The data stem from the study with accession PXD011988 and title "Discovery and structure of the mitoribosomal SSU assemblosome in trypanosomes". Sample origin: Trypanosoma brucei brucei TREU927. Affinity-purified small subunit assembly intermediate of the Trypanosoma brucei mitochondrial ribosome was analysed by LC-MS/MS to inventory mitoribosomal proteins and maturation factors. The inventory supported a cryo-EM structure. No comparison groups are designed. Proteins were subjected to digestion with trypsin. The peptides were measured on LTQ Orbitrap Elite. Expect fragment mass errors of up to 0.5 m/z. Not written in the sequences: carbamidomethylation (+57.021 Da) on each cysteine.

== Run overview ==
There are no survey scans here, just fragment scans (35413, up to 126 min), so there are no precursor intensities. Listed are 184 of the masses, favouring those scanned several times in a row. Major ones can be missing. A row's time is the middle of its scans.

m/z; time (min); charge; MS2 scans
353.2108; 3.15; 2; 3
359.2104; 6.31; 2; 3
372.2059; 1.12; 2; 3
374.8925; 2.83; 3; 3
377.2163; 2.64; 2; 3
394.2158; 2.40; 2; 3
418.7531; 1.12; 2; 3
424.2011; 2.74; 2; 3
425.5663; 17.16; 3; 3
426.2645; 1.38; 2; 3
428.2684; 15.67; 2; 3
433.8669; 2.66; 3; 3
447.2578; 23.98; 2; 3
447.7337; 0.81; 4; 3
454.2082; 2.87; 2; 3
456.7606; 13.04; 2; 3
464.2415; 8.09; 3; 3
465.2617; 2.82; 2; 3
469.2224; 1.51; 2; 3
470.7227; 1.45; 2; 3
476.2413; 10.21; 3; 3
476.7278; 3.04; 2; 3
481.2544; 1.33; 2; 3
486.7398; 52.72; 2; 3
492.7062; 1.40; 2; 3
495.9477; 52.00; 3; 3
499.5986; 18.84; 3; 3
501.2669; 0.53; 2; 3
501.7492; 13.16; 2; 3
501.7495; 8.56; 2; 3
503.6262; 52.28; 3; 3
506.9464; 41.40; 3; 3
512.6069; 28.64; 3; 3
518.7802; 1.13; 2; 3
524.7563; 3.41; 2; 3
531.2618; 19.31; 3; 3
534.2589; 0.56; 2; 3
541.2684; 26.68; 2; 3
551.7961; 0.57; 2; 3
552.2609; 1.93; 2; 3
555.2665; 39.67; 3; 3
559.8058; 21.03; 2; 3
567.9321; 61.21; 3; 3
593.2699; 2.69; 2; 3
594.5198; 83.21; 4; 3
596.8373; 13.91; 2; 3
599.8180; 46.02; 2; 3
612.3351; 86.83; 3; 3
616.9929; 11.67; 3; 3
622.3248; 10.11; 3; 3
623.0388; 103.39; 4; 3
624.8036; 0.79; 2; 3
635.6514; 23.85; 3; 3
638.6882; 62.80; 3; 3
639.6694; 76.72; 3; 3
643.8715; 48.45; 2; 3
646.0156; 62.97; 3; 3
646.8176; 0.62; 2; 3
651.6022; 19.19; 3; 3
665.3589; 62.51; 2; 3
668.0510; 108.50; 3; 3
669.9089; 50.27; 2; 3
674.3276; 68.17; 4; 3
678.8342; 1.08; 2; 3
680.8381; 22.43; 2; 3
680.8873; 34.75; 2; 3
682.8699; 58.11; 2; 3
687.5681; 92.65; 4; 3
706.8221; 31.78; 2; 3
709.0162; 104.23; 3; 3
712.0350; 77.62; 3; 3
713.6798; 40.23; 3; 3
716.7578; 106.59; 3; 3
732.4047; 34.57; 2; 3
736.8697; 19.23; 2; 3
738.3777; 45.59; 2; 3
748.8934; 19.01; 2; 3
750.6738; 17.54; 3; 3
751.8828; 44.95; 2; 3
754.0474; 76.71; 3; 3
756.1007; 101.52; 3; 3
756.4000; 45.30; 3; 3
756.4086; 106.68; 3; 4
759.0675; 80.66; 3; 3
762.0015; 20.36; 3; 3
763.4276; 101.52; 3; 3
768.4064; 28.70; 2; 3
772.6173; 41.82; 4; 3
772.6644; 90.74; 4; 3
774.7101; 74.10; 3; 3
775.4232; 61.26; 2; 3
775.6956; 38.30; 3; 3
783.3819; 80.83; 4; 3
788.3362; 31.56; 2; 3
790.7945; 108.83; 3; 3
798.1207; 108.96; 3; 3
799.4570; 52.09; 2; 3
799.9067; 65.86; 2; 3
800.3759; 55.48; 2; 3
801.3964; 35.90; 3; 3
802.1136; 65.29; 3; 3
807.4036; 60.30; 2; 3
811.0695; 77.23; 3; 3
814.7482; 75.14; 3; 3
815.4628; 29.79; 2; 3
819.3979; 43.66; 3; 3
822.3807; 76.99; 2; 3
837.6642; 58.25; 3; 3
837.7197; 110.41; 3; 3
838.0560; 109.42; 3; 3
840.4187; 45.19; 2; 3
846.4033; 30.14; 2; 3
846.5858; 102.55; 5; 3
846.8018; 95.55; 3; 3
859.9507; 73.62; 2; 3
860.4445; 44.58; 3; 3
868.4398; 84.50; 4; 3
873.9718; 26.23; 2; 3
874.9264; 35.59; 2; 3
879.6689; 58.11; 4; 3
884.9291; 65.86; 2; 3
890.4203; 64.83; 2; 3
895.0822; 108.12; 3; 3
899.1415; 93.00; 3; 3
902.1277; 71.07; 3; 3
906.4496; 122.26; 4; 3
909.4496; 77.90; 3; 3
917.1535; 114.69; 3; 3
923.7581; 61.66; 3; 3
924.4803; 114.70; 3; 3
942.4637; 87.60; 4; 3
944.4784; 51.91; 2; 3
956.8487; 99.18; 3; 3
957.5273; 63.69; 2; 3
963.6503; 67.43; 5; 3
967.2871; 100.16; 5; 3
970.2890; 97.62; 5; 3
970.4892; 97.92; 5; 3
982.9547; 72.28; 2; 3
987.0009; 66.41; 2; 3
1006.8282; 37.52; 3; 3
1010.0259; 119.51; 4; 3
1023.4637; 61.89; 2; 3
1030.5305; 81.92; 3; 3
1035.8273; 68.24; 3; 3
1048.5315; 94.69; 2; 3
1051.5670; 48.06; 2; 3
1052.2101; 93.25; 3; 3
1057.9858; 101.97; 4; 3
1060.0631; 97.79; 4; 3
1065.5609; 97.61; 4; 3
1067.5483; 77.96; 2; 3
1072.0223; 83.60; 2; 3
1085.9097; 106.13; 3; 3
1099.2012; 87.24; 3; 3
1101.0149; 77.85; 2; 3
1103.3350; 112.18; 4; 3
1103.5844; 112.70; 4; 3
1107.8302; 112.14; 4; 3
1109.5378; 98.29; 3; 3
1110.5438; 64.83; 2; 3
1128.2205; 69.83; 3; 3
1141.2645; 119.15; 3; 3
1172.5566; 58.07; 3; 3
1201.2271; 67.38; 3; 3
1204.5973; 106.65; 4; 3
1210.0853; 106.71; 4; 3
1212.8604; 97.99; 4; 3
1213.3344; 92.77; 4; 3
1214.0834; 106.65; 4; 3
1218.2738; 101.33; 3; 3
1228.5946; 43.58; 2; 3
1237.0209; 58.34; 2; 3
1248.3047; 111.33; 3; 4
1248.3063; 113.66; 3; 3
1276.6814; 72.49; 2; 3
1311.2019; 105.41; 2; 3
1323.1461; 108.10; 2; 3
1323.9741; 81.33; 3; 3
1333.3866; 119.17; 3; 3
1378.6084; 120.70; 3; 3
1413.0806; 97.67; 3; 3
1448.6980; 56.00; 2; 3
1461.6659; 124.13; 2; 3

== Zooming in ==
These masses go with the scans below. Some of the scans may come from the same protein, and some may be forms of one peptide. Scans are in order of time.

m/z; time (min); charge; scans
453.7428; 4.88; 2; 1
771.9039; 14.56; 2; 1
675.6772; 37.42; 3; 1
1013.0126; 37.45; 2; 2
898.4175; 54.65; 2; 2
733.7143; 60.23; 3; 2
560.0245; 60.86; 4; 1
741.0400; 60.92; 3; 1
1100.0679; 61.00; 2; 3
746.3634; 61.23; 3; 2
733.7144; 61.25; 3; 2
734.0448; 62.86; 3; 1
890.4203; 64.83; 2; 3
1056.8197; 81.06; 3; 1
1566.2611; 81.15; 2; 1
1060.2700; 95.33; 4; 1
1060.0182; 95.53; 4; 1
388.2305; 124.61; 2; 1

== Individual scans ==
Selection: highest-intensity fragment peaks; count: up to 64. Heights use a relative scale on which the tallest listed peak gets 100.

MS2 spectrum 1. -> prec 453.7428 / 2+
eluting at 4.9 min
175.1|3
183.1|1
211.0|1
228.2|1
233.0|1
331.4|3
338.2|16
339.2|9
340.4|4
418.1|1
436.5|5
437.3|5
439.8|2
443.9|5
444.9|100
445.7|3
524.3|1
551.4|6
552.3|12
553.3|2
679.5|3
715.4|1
Leading candidate: QVQNVYR
Confidence: 95%
Competing matches: nothing close
Protein: 39S ribosomal protein L28, mitochondrial (Tb06.4F7.280, Q586A2)
Interpreted peaks: 175.1 -> y(1) | 437.3 -> y(3) | 679.5 -> y(5) | 228.2 -> b(2) | 552.3 -> b(5)-NH3 | 338.2 -> y(2) or b(3)-H2O | 444.9 -> precursor-H2O^2+ | 553.3 -> b(5)-NH3 M+1

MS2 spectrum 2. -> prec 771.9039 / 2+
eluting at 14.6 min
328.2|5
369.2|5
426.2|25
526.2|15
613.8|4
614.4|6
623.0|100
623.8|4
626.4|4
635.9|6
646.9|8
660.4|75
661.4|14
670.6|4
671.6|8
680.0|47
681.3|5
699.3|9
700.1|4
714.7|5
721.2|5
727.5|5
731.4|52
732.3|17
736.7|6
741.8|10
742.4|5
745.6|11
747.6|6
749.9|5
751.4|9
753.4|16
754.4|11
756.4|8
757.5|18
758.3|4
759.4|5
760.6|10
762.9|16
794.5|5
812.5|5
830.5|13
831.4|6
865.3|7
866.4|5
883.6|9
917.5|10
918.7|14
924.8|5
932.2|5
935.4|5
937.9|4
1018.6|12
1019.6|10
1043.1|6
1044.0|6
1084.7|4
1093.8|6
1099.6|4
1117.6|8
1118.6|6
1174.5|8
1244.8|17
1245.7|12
Leading candidate: ALNPETSVAPHGPPR
Confidence: 99%
Competing matches: nothing close
Protein: 39S ribosomal protein L28, mitochondrial (Tb06.4F7.280, Q586A2)
Interpreted peaks: 369.2 -> y(3) | 426.2 -> y(4) | 660.4 -> y(6) | 731.4 -> y(7) | 830.5 -> y(8) | 917.5 -> y(9) | 1018.6 -> y(10) | 1244.8 -> y(12) | 623.0 -> y(12)^2+ | 680.0 -> y(13)^2+ | 626.4 -> b(6) | 883.6 -> b(9) | 1117.6 -> b(11) | 794.5 -> b(8)-H2O | 1099.6 -> b(11)-H2O | 762.9 -> precursor-H2O^2+ | 661.4 -> y(6) M+1 | 732.3 -> y(7) M+1 | 831.4 -> y(8) M+1 | 1118.6 -> b(11) M+1 | 1245.7 -> y(12) M+1

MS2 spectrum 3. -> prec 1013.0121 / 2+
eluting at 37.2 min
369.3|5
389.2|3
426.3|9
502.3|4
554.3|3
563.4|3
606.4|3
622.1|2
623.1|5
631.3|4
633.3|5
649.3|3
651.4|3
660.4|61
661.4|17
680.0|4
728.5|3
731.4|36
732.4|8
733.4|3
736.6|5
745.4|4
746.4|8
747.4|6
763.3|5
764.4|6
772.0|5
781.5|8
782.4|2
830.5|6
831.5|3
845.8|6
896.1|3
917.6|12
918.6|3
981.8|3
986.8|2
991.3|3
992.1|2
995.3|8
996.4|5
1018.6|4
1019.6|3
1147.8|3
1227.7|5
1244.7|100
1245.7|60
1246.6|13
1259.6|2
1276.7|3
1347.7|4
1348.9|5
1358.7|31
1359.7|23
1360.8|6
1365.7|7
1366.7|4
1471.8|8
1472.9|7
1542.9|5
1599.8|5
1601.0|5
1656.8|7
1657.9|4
Against scan 2, the neutral mass is about 482.22 Da heavier. Recurring here: scan 2's y(4), y(6), y(7), y(8), y(9), y(10), y(12) and y(13)^2+. Shifted by that mass: that scan's b(9) to 1365.7 (b(13) here), b(11) to 1599.8 (b(15) here).
Leading candidate: FSTFALNPETSVAPHGPPR
Confidence: 99%
Competing matches: nothing close
Protein: 39S ribosomal protein L28, mitochondrial (Tb06.4F7.280, Q586A2)
Interpreted peaks: 369.3 -> y(3) | 426.3 -> y(4) | 563.4 -> y(5) | 660.4 -> y(6) | 731.4 -> y(7) | 830.5 -> y(8) | 917.6 -> y(9) | 1018.6 -> y(10) | 1244.7 -> y(12) | 1358.7 -> y(13) | 680.0 -> y(13)^2+ | 1471.8 -> y(14) | 736.6 -> y(14)^2+ | 1542.9 -> y(15) | 772.0 -> y(15)^2+ | 896.1 -> y(17)^2+ | 554.3 -> b(5) | 781.5 -> b(7) | 1365.7 -> b(13) | 1599.8 -> b(15) | 1656.8 -> b(16) | 1227.7 -> y(12)-NH3 | 649.3 -> b(6)-H2O | 763.3 -> b(7)-H2O | 764.4 -> b(7)-NH3 | 1276.7 -> b(12)-H2O | 1347.7 -> b(13)-H2O | 661.4 -> y(6) M+1 | 732.4 -> y(7) M+1 | 782.4 -> b(7) M+1 | 831.5 -> y(8) M+1 | 918.6 -> y(9) M+1 | 1019.6 -> y(10) M+1 | 1245.7 -> y(12) M+1 | 1359.7 -> y(13) M+1 | 1366.7 -> b(13) M+1 | 1472.9 -> y(14) M+1 | 1601.0 -> b(15) M+1 | 1657.9 -> b(16) M+1

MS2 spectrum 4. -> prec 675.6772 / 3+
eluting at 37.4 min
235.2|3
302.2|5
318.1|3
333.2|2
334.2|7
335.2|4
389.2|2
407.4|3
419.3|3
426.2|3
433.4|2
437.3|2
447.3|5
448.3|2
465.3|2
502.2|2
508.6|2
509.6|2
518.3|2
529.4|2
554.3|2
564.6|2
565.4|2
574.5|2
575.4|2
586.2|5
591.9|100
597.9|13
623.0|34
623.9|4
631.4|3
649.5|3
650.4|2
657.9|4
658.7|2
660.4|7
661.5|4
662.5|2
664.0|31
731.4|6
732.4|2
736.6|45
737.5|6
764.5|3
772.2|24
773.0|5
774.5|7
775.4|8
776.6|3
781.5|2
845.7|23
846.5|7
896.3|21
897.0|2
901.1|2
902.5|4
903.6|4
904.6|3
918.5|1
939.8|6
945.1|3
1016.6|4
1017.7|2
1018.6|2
The same neutral mass as scan 3, in a different charge state and at about the same time. Recurring here: scan 3's b(5), y(4), y(6), y(7), y(10), y(14)^2+, y(15)^2+ and y(17)^2+.
Leading candidate: FSTFALNPETSVAPHGPPR
Confidence: 99%
Competing matches: nothing close
Protein: 39S ribosomal protein L28, mitochondrial (Tb06.4F7.280, Q586A2)
Interpreted peaks: 426.2 -> y(4) | 660.4 -> y(6) | 731.4 -> y(7) | 1018.6 -> y(10) | 623.0 -> y(12)^2+ | 736.6 -> y(14)^2+ | 772.2 -> y(15)^2+ | 845.7 -> y(16)^2+ | 896.3 -> y(17)^2+ | 597.9 -> y(17)^3+ | 235.2 -> b(2) | 554.3 -> b(5) | 591.9 -> y(17)-H2O^3+ | 318.1 -> b(3)-H2O | 661.5 -> y(6) M+1 | 732.4 -> y(7) M+1

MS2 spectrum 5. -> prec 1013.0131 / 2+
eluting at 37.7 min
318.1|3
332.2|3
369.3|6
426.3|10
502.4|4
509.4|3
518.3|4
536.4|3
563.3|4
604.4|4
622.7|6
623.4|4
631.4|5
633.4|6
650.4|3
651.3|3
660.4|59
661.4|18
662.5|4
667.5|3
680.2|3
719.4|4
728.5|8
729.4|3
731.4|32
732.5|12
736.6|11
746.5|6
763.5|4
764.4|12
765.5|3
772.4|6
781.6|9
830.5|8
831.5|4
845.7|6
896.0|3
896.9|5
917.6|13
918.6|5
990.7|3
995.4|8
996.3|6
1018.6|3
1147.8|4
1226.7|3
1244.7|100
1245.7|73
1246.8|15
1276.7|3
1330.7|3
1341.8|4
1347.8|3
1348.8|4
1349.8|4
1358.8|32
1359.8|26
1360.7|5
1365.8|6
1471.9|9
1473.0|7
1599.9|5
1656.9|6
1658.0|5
Same neutral mass as scan 4, at another charge and at about the same time. The peaks in common include scan 4's y(4), y(6), y(7), y(10), y(14)^2+ and y(17)^2+.
Leading candidate: FSTFALNPETSVAPHGPPR
Confidence: 99%
Competing matches: nothing close
Protein: 39S ribosomal protein L28, mitochondrial (Tb06.4F7.280, Q586A2)
Interpreted peaks: 369.3 -> y(3) | 426.3 -> y(4) | 563.3 -> y(5) | 660.4 -> y(6) | 731.4 -> y(7) | 830.5 -> y(8) | 917.6 -> y(9) | 1018.6 -> y(10) | 1244.7 -> y(12) | 1358.8 -> y(13) | 1471.9 -> y(14) | 736.6 -> y(14)^2+ | 896.0 -> y(17)^2+ | 667.5 -> b(6) | 781.6 -> b(7) | 1365.8 -> b(13) | 1599.9 -> b(15) | 1656.9 -> b(16) | 1226.7 -> y(12)-H2O | 1341.8 -> y(13)-NH3 | 318.1 -> b(3)-H2O | 536.4 -> b(5)-H2O | 650.4 -> b(6)-NH3 | 763.5 -> b(7)-H2O | 764.4 -> b(7)-NH3 | 1276.7 -> b(12)-H2O | 1347.8 -> b(13)-H2O | 1348.8 -> b(13)-NH3 | 661.4 -> y(6) M+1 | 732.5 -> y(7) M+1 | 765.5 -> b(7)-NH3 M+1 | 831.5 -> y(8) M+1 | 918.6 -> y(9) M+1 | 1245.7 -> y(12) M+1 | 1349.8 -> b(13)-NH3 M+1 | 1359.8 -> y(13) M+1 | 1473.0 -> y(14) M+1 | 1658.0 -> b(16) M+1

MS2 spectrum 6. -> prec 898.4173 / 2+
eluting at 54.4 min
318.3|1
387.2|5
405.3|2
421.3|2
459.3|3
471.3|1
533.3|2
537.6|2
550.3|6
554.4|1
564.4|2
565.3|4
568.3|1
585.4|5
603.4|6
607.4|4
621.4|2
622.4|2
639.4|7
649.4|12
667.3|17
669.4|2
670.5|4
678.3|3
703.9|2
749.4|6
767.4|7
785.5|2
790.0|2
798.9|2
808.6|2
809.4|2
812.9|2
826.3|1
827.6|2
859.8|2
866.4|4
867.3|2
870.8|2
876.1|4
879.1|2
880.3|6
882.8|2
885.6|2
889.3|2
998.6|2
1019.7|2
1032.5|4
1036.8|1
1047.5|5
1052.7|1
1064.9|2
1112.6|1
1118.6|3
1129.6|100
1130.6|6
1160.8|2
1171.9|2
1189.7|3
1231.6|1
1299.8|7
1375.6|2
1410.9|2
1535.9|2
Leading candidate: YVSM[Oxidation]GLPPWAAWCNK
Confidence: 99%
Competing matches: nothing close
Protein: 39S ribosomal protein L28, mitochondrial (Tb06.4F7.280, Q586A2)
Interpreted peaks: 607.4 -> y(4) | 678.3 -> y(5) | 749.4 -> y(6) | 1032.5 -> y(8) | 1129.6 -> y(9) | 565.3 -> y(9)^2+ | 1299.8 -> y(11) | 767.4 -> y(13)^2+ | 667.3 -> b(6) | 1047.5 -> b(9) | 1118.6 -> b(10) | 1189.7 -> b(11) | 1535.9 -> b(13) | 649.4 -> b(6)-H2O | 639.4 -> a(6) | 1130.6 -> y(9) M+1

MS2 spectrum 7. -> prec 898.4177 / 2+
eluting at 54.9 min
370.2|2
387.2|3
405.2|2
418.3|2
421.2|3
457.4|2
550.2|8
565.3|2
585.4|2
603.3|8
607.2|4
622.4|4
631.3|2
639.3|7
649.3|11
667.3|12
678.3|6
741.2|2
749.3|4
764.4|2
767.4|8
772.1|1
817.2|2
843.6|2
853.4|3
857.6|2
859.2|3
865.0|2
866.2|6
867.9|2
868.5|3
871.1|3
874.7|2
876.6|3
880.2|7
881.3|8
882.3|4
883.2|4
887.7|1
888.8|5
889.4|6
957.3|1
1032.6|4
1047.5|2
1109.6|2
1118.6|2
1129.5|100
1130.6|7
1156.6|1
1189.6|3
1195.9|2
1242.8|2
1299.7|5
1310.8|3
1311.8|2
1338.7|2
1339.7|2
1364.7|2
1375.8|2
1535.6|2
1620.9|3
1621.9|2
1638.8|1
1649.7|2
Same precursor as scan 6 and at about the same time. The peaks in common include scan 6's y(4), y(5), y(6), y(8), y(9), y(9)^2+, y(11) and y(13)^2+.
Leading candidate: YVSM[Oxidation]GLPPWAAWCNK
Confidence: 99%
Competing matches: nothing close
Protein: 39S ribosomal protein L28, mitochondrial (Tb06.4F7.280, Q586A2)
Interpreted peaks: 421.2 -> y(3) | 607.2 -> y(4) | 678.3 -> y(5) | 749.3 -> y(6) | 1032.6 -> y(8) | 1129.5 -> y(9) | 565.3 -> y(9)^2+ | 1299.7 -> y(11) | 767.4 -> y(13)^2+ | 667.3 -> b(6) | 764.4 -> b(7) | 1047.5 -> b(9) | 1118.6 -> b(10) | 1189.6 -> b(11) | 1649.7 -> b(14) | 649.3 -> b(6)-H2O | 639.3 -> a(6) | 889.4 -> precursor-H2O^2+ | 1130.6 -> y(9) M+1

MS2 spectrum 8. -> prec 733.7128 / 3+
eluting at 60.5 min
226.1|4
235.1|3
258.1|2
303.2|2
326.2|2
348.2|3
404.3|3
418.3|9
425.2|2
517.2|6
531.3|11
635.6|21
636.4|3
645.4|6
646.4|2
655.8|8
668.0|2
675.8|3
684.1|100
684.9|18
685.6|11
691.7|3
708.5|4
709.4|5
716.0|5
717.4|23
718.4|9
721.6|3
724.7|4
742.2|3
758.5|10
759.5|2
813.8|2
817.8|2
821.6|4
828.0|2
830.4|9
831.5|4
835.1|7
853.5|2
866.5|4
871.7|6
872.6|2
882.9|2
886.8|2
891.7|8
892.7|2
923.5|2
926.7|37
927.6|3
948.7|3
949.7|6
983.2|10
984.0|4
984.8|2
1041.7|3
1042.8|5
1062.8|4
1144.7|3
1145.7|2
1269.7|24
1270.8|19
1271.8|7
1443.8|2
Leading candidate: SFLPKPPQEMDVIWLNER
Confidence: 99%
Competing matches: nothing close
Protein: 39S ribosomal protein L28, mitochondrial (Tb06.4F7.280, Q586A2)
Interpreted peaks: 418.3 -> y(3) | 531.3 -> y(4) | 717.4 -> y(5) | 830.4 -> y(6) | 926.7 -> y(15)^2+ | 983.2 -> y(16)^2+ | 655.8 -> y(16)^3+ | 235.1 -> b(2) | 348.2 -> b(3) | 635.6 -> b(11)^2+ | 685.6 -> b(12)^2+ | 835.1 -> b(14)^2+ | 891.7 -> b(15)^2+ | 948.7 -> b(16)^2+ | 718.4 -> y(5) M+1 | 831.5 -> y(6) M+1

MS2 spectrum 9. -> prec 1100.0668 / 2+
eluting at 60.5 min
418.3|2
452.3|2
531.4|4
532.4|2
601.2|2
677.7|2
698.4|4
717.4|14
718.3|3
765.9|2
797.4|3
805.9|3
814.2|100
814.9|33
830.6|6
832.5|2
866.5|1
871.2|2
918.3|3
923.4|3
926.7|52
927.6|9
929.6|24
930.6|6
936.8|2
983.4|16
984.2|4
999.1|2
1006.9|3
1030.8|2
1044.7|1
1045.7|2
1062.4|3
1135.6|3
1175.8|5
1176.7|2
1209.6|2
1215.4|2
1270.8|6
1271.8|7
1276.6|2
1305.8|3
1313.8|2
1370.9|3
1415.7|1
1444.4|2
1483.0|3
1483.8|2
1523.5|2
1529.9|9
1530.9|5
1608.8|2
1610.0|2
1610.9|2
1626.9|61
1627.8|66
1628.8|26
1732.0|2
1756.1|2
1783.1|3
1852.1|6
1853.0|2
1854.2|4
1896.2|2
The same neutral mass as scan 8, in a different charge state and at about the same time. The peaks in common include that scan's y(3), y(4), y(5), y(6), y(15)^2+ and y(16)^2+.
Leading candidate: SFLPKPPQEMDVIWLNER
Confidence: 99%
Competing matches: nothing close
Protein: 39S ribosomal protein L28, mitochondrial (Tb06.4F7.280, Q586A2)
Interpreted peaks: 418.3 -> y(3) | 531.4 -> y(4) | 717.4 -> y(5) | 830.6 -> y(6) | 929.6 -> y(7) | 1044.7 -> y(8) | 1175.8 -> y(9) | 1529.9 -> y(12) | 1626.9 -> y(13) | 814.2 -> y(13)^2+ | 1852.1 -> y(15) | 926.7 -> y(15)^2+ | 983.4 -> y(16)^2+ | 1270.8 -> b(11) | 1483.0 -> b(13) | 1608.8 -> y(13)-H2O | 532.4 -> y(4) M+1 | 718.3 -> y(5) M+1 | 930.6 -> y(7) M+1 | 1176.7 -> y(9) M+1 | 1483.8 -> b(13) M+1 | 1530.9 -> y(12) M+1 | 1610.0 -> y(13)-H2O M+1 | 1627.8 -> y(13) M+1 | 1853.0 -> y(15) M+1

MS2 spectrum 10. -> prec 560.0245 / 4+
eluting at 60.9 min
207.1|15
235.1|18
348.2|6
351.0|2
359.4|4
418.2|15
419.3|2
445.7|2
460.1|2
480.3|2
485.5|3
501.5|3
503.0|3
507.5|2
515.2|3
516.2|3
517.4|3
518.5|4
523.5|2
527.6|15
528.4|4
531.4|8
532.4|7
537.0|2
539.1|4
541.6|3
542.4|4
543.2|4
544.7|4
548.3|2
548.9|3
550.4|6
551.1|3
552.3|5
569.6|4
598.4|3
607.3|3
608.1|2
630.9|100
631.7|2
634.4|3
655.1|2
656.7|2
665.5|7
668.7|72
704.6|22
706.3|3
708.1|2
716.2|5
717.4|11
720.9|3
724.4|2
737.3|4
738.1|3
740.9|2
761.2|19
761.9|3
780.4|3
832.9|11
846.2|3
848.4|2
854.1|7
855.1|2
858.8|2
Against scan 9, this peptide measures about 37.95 Da heavier. The peaks in common include that scan's y(3), y(4) and y(5). Moved by the same mass, divided by the ion's charge: that scan's y(13)^2+ to 832.9.
Leading candidate: SFLPKPPQEMDVIWLNER, carrying a calcium ion in place of two protons (+37.947 Da) at an undetermined site
Confidence: 90%
Competing matches: nothing close
Protein: 39S ribosomal protein L28, mitochondrial (Tb06.4F7.280, Q586A2)
Interpreted peaks: 418.2 -> y(3) | 531.4 -> y(4) | 717.4 -> y(5) | 607.3 -> y(9)^2+ | 832.9 -> y(13)^2+ | 630.9 -> y(15)^3+ | 668.7 -> y(16)^3+ | 235.1 -> b(2) | 348.2 -> b(3) | 704.6 -> b(12)^2+ | 761.2 -> b(13)^2+ | 207.1 -> a(2) | 419.3 -> y(3) M+1

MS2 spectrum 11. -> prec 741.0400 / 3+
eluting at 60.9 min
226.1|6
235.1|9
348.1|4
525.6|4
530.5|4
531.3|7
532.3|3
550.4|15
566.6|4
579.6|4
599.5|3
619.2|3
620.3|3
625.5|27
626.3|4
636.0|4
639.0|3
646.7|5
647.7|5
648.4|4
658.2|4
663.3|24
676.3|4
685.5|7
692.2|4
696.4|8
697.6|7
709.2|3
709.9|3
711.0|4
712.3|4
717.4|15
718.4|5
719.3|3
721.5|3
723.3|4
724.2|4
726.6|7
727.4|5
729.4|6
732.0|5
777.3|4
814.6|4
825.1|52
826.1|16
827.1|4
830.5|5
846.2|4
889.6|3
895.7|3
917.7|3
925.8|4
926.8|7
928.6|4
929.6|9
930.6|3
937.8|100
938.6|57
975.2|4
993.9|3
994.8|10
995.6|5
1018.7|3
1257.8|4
Against scan 9, the neutral mass is about 21.98 Da heavier. Shared peaks include that scan's y(4), y(5), y(6) and y(7). Shifted by that mass, divided by the ion's charge: scan 9's y(13)^2+ to 825.1, y(15)^2+ to 937.8.
Leading candidate: SFLPKPPQEMDVIWLNER plus a sodium ion in place of a proton (+21.982 Da), site not determined
Confidence: 90%
Competing matches: nothing close
Protein: 39S ribosomal protein L28, mitochondrial (Tb06.4F7.280, Q586A2)
Interpreted peaks: 531.3 -> y(4) | 717.4 -> y(5) | 830.5 -> y(6) | 929.6 -> y(7) | 599.5 -> y(9)^2+ | 825.1 -> y(13)^2+ | 937.8 -> y(15)^2+ | 625.5 -> y(15)^3+ | 663.3 -> y(16)^3+ | 235.1 -> b(2) | 696.4 -> b(12)^2+ | 718.4 -> y(5) M+1 | 930.6 -> y(7) M+1

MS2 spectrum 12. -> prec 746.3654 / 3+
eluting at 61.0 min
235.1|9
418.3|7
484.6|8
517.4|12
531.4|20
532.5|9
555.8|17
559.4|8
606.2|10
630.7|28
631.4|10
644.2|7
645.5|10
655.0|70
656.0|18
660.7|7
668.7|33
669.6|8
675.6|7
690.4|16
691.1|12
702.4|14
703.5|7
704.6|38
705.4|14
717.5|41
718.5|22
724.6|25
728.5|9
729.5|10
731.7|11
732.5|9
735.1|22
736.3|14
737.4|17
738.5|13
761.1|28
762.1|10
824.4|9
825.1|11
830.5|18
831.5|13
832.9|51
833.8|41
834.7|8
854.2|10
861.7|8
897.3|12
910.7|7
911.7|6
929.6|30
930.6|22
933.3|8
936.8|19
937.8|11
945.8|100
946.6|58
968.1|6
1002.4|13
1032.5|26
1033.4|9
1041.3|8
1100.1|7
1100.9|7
Compared with scan 9, the neutral mass is about 37.96 Da heavier. Recurring here: that scan's y(3), y(4), y(5), y(6) and y(7). Moved by the same mass, divided by the ion's charge: scan 9's y(13)^2+ to 832.9, y(15)^2+ to 945.8, y(16)^2+ to 1002.4.
Leading candidate: SFLPKPPQEMDVIWLNER, carrying a potassium ion in place of a proton (+37.956 Da) at an undetermined site
Confidence: 90%
Competing matches: nothing close
Protein: 39S ribosomal protein L28, mitochondrial (Tb06.4F7.280, Q586A2)
Interpreted peaks: 418.3 -> y(3) | 531.4 -> y(4) | 717.5 -> y(5) | 830.5 -> y(6) | 929.6 -> y(7) | 832.9 -> y(13)^2+ | 897.3 -> y(14)^2+ | 945.8 -> y(15)^2+ | 1002.4 -> y(16)^2+ | 668.7 -> y(16)^3+ | 235.1 -> b(2) | 655.0 -> b(11)^2+ | 704.6 -> b(12)^2+ | 761.1 -> b(13)^2+ | 854.2 -> b(14)^2+ | 910.7 -> b(15)^2+ | 1032.5 -> b(17)^2+ | 532.5 -> y(4) M+1 | 718.5 -> y(5) M+1 | 930.6 -> y(7) M+1

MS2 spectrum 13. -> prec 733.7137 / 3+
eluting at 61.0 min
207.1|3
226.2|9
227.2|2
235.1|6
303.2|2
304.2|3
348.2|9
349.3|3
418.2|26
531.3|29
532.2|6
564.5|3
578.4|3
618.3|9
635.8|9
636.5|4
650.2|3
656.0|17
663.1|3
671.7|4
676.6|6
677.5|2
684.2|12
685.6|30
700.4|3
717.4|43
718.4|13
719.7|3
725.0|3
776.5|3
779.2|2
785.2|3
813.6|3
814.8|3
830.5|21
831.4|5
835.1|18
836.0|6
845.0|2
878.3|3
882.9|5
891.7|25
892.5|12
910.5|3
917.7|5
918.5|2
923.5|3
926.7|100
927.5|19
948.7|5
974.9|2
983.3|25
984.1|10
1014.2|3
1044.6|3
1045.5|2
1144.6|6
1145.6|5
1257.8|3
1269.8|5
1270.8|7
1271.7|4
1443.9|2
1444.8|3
The same neutral mass as scan 9, in a different charge state. Recurring here: scan 9's b(11), y(3), y(4), y(5), y(6), y(8), y(15)^2+ and y(16)^2+.
Leading candidate: SFLPKPPQEMDVIWLNER
Confidence: 99%
Competing matches: nothing close
Protein: 39S ribosomal protein L28, mitochondrial (Tb06.4F7.280, Q586A2)
Interpreted peaks: 304.2 -> y(2) | 418.2 -> y(3) | 531.3 -> y(4) | 717.4 -> y(5) | 830.5 -> y(6) | 1044.6 -> y(8) | 926.7 -> y(15)^2+ | 618.3 -> y(15)^3+ | 983.3 -> y(16)^2+ | 656.0 -> y(16)^3+ | 235.1 -> b(2) | 348.2 -> b(3) | 578.4 -> b(10)^2+ | 1270.8 -> b(11) | 635.8 -> b(11)^2+ | 685.6 -> b(12)^2+ | 835.1 -> b(14)^2+ | 891.7 -> b(15)^2+ | 948.7 -> b(16)^2+ | 700.4 -> y(5)-NH3 | 207.1 -> a(2) | 532.2 -> y(4) M+1 | 718.4 -> y(5) M+1 | 831.4 -> y(6) M+1 | 1271.7 -> b(11) M+1

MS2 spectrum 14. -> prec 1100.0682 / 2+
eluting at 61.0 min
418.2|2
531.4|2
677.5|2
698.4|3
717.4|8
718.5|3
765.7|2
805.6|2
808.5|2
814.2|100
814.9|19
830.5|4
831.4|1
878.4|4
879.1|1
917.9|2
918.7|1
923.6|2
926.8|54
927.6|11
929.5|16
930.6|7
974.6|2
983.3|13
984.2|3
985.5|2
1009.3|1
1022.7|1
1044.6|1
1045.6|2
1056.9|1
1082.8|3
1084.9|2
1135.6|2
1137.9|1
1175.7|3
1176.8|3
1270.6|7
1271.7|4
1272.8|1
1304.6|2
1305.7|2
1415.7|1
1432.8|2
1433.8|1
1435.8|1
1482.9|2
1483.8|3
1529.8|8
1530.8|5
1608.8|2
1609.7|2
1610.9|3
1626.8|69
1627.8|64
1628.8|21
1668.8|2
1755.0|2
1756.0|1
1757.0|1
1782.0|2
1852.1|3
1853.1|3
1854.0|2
The same neutral mass as scan 13, in a different charge state and at about the same time. Shared peaks include scan 13's b(11), y(3), y(4), y(5), y(6), y(15)^2+ and y(16)^2+.
Leading candidate: SFLPKPPQEMDVIWLNER
Confidence: 99%
Competing matches: nothing close
Protein: 39S ribosomal protein L28, mitochondrial (Tb06.4F7.280, Q586A2)
Interpreted peaks: 418.2 -> y(3) | 531.4 -> y(4) | 717.4 -> y(5) | 830.5 -> y(6) | 929.5 -> y(7) | 1175.7 -> y(9) | 1529.8 -> y(12) | 1626.8 -> y(13) | 814.2 -> y(13)^2+ | 1852.1 -> y(15) | 926.8 -> y(15)^2+ | 983.3 -> y(16)^2+ | 1270.6 -> b(11) | 1482.9 -> b(13) | 1668.8 -> b(14) | 1782.0 -> b(15) | 1609.7 -> y(13)-NH3 | 718.5 -> y(5) M+1 | 831.4 -> y(6) M+1 | 930.6 -> y(7) M+1 | 1271.7 -> b(11) M+1 | 1530.8 -> y(12) M+1 | 1610.9 -> y(13)-NH3 M+1 | 1627.8 -> y(13) M+1 | 1853.1 -> y(15) M+1

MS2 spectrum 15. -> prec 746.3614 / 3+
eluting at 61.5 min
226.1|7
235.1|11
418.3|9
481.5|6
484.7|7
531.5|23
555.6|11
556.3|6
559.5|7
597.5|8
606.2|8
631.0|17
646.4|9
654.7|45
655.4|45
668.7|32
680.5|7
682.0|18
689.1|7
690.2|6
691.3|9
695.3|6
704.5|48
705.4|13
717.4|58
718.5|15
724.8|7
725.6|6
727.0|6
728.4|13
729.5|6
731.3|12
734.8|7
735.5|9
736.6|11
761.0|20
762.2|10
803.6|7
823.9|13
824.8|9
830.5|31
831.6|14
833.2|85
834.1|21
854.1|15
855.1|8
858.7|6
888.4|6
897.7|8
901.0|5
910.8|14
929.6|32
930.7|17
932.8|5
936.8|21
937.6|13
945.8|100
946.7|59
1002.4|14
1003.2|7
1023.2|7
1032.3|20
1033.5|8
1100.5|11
The same neutral mass as scan 10, in a different charge state. A modification may sit on another residue here, which would move the fragments between the two sites. Shared peaks include that scan's b(12)^2+, b(13)^2+, y(3), y(4), y(5), y(13)^2+, y(15)^3+ and y(16)^3+.
Leading candidate: SFLPKPPQEMDVIWLNER + a calcium ion in place of two protons (+37.947 Da) (site open)
Confidence: 90%
Competing matches: nothing close
Protein: 39S ribosomal protein L28, mitochondrial (Tb06.4F7.280, Q586A2)
Interpreted peaks: 418.3 -> y(3) | 531.5 -> y(4) | 717.4 -> y(5) | 830.5 -> y(6) | 929.6 -> y(7) | 833.2 -> y(13)^2+ | 945.8 -> y(15)^2+ | 631.0 -> y(15)^3+ | 1002.4 -> y(16)^2+ | 668.7 -> y(16)^3+ | 235.1 -> b(2) | 597.5 -> b(10)^2+ | 654.7 -> b(11)^2+ | 704.5 -> b(12)^2+ | 761.0 -> b(13)^2+ | 854.1 -> b(14)^2+ | 910.8 -> b(15)^2+ | 1032.3 -> b(17)^2+ | 727.0 -> y(11)-H2O^2+ | 1023.2 -> b(17)-H2O^2+ | 718.5 -> y(5) M+1 | 831.6 -> y(6) M+1 | 930.7 -> y(7) M+1

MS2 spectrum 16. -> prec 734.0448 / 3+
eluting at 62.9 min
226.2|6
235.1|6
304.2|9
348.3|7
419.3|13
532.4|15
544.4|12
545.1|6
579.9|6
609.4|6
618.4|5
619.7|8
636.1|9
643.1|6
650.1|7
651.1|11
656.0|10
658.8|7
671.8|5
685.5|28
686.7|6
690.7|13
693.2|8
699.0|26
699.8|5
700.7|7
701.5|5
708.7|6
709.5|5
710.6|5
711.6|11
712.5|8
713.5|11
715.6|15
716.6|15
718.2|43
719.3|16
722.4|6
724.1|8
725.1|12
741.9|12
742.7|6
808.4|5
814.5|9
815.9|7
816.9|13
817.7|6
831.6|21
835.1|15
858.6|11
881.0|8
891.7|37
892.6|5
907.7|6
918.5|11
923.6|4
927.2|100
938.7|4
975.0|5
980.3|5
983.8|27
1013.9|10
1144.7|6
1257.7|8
Against scan 13, the neutral mass is about 0.99 Da heavier. Shared peaks include scan 13's b(2), b(3), b(11)^2+, b(12)^2+, b(14)^2+, b(15)^2+, y(2) and y(15)^2+.
Leading candidate: SFLPKPPQEMDVIWLN[Deamidated]ER
Confidence: 98%
Competing matches: nothing close
Protein: 39S ribosomal protein L28, mitochondrial (Tb06.4F7.280, Q586A2)
Interpreted peaks: 304.2 -> y(2) | 419.3 -> y(3) | 532.4 -> y(4) | 831.6 -> y(6) | 927.2 -> y(15)^2+ | 983.8 -> y(16)^2+ | 235.1 -> b(2) | 348.3 -> b(3) | 636.1 -> b(11)^2+ | 685.5 -> b(12)^2+ | 741.9 -> b(13)^2+ | 835.1 -> b(14)^2+ | 891.7 -> b(15)^2+ | 1013.9 -> b(17)^2+ | 814.5 -> y(13)^2+ or y(6)-NH3

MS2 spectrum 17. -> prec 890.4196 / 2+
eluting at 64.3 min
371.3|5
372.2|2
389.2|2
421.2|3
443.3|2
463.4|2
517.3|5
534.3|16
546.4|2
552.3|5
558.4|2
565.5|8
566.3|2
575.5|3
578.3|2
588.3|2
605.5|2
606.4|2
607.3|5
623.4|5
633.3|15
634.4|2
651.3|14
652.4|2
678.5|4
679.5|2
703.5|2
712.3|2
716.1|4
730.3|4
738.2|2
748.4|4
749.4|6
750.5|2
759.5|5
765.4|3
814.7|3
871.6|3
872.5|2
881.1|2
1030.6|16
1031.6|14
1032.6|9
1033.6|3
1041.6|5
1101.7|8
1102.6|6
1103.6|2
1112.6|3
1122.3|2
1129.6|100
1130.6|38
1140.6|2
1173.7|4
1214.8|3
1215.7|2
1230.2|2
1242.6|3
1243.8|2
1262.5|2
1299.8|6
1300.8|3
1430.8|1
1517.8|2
Compared with scan 6, the neutral mass is about 16.00 Da lighter. Shared peaks include that scan's y(4), y(5), y(6), y(9), y(9)^2+ and y(11). Moved by the same mass, divided by the ion's charge: that scan's b(6) to 651.3, b(11) to 1173.7, y(13)^2+ to 759.5.
Leading candidate: YVSMGLPPWAAWCNK
Confidence: 99%
Competing matches: nothing close
Protein: 39S ribosomal protein L28, mitochondrial (Tb06.4F7.280, Q586A2)
Interpreted peaks: 421.2 -> y(3) | 607.3 -> y(4) | 678.5 -> y(5) | 749.4 -> y(6) | 1129.6 -> y(9) | 565.5 -> y(9)^2+ | 1242.6 -> y(10) | 1299.8 -> y(11) | 716.1 -> y(12)^2+ | 1517.8 -> y(13) | 759.5 -> y(13)^2+ | 651.3 -> b(6) | 748.4 -> b(7) | 1173.7 -> b(11) | 1112.6 -> y(9)-NH3 | 633.3 -> b(6)-H2O | 730.3 -> b(7)-H2O | 623.4 -> a(6) | 634.4 -> b(6)-H2O M+1 | 652.4 -> b(6) M+1 | 679.5 -> y(5) M+1 | 750.5 -> y(6) M+1 | 1130.6 -> y(9) M+1 | 1243.8 -> y(10) M+1 | 1300.8 -> y(11) M+1

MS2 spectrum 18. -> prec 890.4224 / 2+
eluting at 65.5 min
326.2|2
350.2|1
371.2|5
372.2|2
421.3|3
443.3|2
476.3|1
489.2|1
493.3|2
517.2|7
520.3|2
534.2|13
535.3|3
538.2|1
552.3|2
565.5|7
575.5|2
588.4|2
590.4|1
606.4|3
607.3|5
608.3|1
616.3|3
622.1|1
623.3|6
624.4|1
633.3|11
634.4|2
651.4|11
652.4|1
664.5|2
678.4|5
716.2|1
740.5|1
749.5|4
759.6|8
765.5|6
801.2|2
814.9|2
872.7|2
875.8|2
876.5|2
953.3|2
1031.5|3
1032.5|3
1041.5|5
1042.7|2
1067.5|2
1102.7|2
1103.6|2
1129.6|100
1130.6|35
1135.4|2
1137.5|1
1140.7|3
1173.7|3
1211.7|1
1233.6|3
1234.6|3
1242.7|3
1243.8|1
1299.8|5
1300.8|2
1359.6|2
The same precursor as scan 17. The peaks in common include scan 17's y(4), y(5), y(6), y(9), y(9)^2+, y(10), y(11) and y(13)^2+.
Leading candidate: YVSMGLPPWAAWCNK
Confidence: 99%
Competing matches: nothing close
Protein: 39S ribosomal protein L28, mitochondrial (Tb06.4F7.280, Q586A2)
Interpreted peaks: 421.3 -> y(3) | 607.3 -> y(4) | 678.4 -> y(5) | 749.5 -> y(6) | 1129.6 -> y(9) | 565.5 -> y(9)^2+ | 1242.7 -> y(10) | 1299.8 -> y(11) | 759.6 -> y(13)^2+ | 651.4 -> b(6) | 1031.5 -> b(9) | 1173.7 -> b(11) | 520.3 -> b(5)-H2O | 633.3 -> b(6)-H2O | 623.3 -> a(6) | 608.3 -> y(4) M+1 | 652.4 -> b(6) M+1 | 1130.6 -> y(9) M+1 | 1243.8 -> y(10) M+1 | 1300.8 -> y(11) M+1

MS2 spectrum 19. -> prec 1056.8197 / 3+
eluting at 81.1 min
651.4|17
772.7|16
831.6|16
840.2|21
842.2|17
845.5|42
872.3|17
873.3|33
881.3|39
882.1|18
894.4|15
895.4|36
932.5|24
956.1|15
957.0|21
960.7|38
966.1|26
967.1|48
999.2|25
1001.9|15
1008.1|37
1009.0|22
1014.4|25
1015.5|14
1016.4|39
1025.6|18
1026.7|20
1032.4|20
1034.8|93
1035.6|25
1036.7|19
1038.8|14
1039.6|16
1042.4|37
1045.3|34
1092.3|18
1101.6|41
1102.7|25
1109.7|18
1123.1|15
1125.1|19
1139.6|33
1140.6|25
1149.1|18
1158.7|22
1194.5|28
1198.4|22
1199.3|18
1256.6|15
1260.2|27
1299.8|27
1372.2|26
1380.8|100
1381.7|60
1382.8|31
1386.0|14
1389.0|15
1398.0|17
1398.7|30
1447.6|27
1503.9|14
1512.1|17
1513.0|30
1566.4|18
Leading candidate: unknown

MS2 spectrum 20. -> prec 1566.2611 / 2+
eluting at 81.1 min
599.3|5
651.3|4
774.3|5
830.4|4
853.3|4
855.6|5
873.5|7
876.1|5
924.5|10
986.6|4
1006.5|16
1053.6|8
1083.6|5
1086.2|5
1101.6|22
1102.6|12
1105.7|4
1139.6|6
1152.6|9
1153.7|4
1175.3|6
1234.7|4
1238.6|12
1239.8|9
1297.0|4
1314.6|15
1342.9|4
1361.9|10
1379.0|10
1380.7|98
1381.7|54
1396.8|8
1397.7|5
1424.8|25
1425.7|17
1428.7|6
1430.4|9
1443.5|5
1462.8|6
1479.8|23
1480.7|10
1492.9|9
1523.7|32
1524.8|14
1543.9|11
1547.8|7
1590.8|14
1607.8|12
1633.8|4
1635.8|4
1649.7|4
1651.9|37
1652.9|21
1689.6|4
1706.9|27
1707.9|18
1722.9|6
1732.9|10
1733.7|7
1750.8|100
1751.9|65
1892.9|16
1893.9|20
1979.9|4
Leading candidate: TGIHYSDVLDHWVQVPMVEAAMFEVEK picked at isotope +1
Confidence: 99%
Competing matches: nothing close
Protein: 39S ribosomal protein L28, mitochondrial (Tb06.4F7.280, Q586A2)
Interpreted peaks: 651.3 -> y(5) | 853.3 -> y(7) | 924.5 -> y(8) | 1053.6 -> y(9) | 1152.6 -> y(10) | 1380.7 -> y(12) | 1479.8 -> y(13) | 1607.8 -> y(14) | 1706.9 -> y(15) | 1892.9 -> y(16) | 1361.9 -> y(23)^2+ | 1430.4 -> y(24)^2+ | 774.3 -> b(7) | 873.5 -> b(8) | 986.6 -> b(9) | 1101.6 -> b(10) | 1238.6 -> b(11) | 1424.8 -> b(12) | 1523.7 -> b(13) | 1651.9 -> b(14) | 1750.8 -> b(15) | 876.1 -> b(15)^2+ | 1139.6 -> b(20)^2+ | 1379.0 -> b(24)^2+ | 1492.9 -> b(26)^2+ | 1462.8 -> y(13)-NH3 | 1590.8 -> y(14)-NH3 | 1006.5 -> y(17)-H2O^2+ | 1083.6 -> b(10)-H2O | 1633.8 -> b(14)-H2O | 1732.9 -> b(15)-H2O | 1396.8 -> a(12) | 1722.9 -> a(15) | 1102.6 -> b(10) M+1 | 1153.7 -> y(10) M+1 | 1239.8 -> b(11) M+1 | 1381.7 -> y(12) M+1 | 1425.7 -> b(12) M+1 | 1480.7 -> y(13) M+1 | 1524.8 -> b(13) M+1 | 1652.9 -> b(14) M+1 | 1707.9 -> y(15) M+1 | 1733.7 -> b(15)-H2O M+1 | 1751.9 -> b(15) M+1 | 1893.9 -> y(16) M+1

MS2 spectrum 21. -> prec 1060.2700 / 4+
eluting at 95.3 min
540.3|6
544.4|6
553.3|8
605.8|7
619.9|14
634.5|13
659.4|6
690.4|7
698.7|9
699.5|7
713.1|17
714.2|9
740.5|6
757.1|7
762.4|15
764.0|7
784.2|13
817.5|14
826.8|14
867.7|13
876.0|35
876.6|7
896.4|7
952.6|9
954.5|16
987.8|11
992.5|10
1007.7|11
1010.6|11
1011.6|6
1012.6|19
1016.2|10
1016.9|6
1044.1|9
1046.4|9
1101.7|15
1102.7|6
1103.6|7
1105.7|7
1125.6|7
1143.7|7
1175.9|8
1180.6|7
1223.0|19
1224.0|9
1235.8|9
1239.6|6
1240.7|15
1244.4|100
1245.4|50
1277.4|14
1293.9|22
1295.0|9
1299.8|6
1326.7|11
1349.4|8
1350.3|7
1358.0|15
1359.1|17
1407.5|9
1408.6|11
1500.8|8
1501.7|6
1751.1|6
Leading candidate: TGIHYSDVLDHWVQVPMVEAAMFEVEKDGGFDNFILK picked at isotope +1
Confidence: 98%
Competing matches: nothing close
Protein: 39S ribosomal protein L28, mitochondrial (Tb06.4F7.280, Q586A2)
Interpreted peaks: 634.5 -> y(5) | 1010.6 -> y(9) | 1125.6 -> y(10) | 1016.2 -> y(18)^2+ | 1244.4 -> y(22)^2+ | 1293.9 -> y(23)^2+ | 1358.0 -> y(24)^2+ | 1407.5 -> y(25)^2+ | 1046.4 -> y(27)^3+ | 1223.0 -> y(32)^3+ | 1277.4 -> y(33)^3+ | 659.4 -> b(6) | 1101.7 -> b(10) | 619.9 -> b(11)^2+ | 713.1 -> b(12)^2+ | 762.4 -> b(13)^2+ | 826.8 -> b(14)^2+ | 1751.1 -> b(15) | 876.0 -> b(15)^2+ | 1240.7 -> b(22)^2+ | 952.6 -> b(25)^3+ | 1326.7 -> b(35)^3+ | 992.5 -> y(9)-H2O | 544.4 -> a(5) | 1011.6 -> y(9) M+1 | 1102.7 -> b(10) M+1

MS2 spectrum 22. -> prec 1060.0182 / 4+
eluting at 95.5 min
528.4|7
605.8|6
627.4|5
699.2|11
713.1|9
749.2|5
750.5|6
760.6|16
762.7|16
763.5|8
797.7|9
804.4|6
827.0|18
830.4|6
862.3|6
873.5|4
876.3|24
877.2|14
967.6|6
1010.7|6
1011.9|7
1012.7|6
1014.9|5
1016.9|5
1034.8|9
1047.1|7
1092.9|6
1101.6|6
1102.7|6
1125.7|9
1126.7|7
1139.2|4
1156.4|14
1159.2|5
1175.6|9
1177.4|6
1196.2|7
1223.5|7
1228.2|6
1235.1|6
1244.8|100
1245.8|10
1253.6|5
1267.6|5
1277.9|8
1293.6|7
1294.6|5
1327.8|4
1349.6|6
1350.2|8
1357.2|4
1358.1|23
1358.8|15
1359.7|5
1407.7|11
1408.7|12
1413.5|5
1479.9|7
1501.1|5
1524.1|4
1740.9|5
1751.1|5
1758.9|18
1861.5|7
Leading candidate: TGIHYSDVLDHWVQVPMVEAAMFEVEKDGGFDNFILK
Confidence: 90%
Competing matches: nothing close
Protein: 39S ribosomal protein L28, mitochondrial (Tb06.4F7.280, Q586A2)
Interpreted peaks: 1010.7 -> y(9) | 1125.7 -> y(10) | 1253.6 -> y(11) | 627.4 -> y(11)^2+ | 797.7 -> y(21)^3+ | 1293.6 -> y(23)^2+ | 1358.1 -> y(24)^2+ | 1407.7 -> y(25)^2+ | 873.5 -> b(8) | 1101.6 -> b(10) | 713.1 -> b(12)^2+ | 762.7 -> b(13)^2+ | 876.3 -> b(15)^2+ | 1740.9 -> y(15)-NH3 | 1126.7 -> y(10) M+1

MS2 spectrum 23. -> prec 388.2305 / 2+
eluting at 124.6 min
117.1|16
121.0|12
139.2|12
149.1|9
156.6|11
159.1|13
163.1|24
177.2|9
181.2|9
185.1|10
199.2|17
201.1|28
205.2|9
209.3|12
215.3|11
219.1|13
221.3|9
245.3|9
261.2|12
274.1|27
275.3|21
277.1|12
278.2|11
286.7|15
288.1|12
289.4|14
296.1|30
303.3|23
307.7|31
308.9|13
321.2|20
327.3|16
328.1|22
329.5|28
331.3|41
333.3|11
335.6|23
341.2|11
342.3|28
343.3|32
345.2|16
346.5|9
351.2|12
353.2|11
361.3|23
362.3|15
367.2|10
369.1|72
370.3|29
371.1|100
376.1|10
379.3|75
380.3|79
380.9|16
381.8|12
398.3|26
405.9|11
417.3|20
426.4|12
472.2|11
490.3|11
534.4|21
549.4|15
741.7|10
Leading candidate: none found

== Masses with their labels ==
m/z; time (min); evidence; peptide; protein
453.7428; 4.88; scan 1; QVQNVYR; Tb06.4F7.280
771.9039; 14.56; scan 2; ALNPETSVAPHGPPR; Tb06.4F7.280
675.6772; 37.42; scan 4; FSTFALNPETSVAPHGPPR; Tb06.4F7.280
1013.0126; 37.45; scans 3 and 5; FSTFALNPETSVAPHGPPR; Tb06.4F7.280
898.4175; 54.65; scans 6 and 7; YVSM[Oxidation]GLPPWAAWCNK; Tb06.4F7.280
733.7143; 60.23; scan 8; SFLPKPPQEMDVIWLNER; Tb06.4F7.280
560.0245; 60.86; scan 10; SFLPKPPQEMDVIWLNER plus a calcium ion in place of two protons (+37.947 Da), site not determined; Tb06.4F7.280
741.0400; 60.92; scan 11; SFLPKPPQEMDVIWLNER with a sodium ion in place of a proton (+21.982 Da) (unlocalised); Tb06.4F7.280
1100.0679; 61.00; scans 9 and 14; SFLPKPPQEMDVIWLNER; Tb06.4F7.280
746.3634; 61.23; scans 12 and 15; SFLPKPPQEMDVIWLNER with a calcium ion in place of two protons (+37.947 Da) (unlocalised); Tb06.4F7.280
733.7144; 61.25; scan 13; SFLPKPPQEMDVIWLNER; Tb06.4F7.280
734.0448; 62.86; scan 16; SFLPKPPQEMDVIWLN[Deamidated]ER; Tb06.4F7.280
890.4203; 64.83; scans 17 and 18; YVSMGLPPWAAWCNK; Tb06.4F7.280
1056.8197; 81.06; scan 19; no label; -
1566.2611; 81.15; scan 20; TGIHYSDVLDHWVQVPMVEAAMFEVEK picked at isotope +1; Tb06.4F7.280
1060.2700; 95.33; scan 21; TGIHYSDVLDHWVQVPMVEAAMFEVEKDGGFDNFILK picked at isotope +1; Tb06.4F7.280
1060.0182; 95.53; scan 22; TGIHYSDVLDHWVQVPMVEAAMFEVEKDGGFDNFILK; Tb06.4F7.280
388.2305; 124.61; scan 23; no label; -

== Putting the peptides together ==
- Scans 1, 2, 3, 4, 5, 6, 7, 8, 9, 10, 11, 12, 13, 14, 15, 16, 17, 18, 20, 21 and 22: 7 peptides of 39S ribosomal protein L28, mitochondrial (Tb06.4F7.280, Q586A2). These scans cover residues 10-28, 34-48, 64-81, 91-97 and 106-142 of its 241 residues.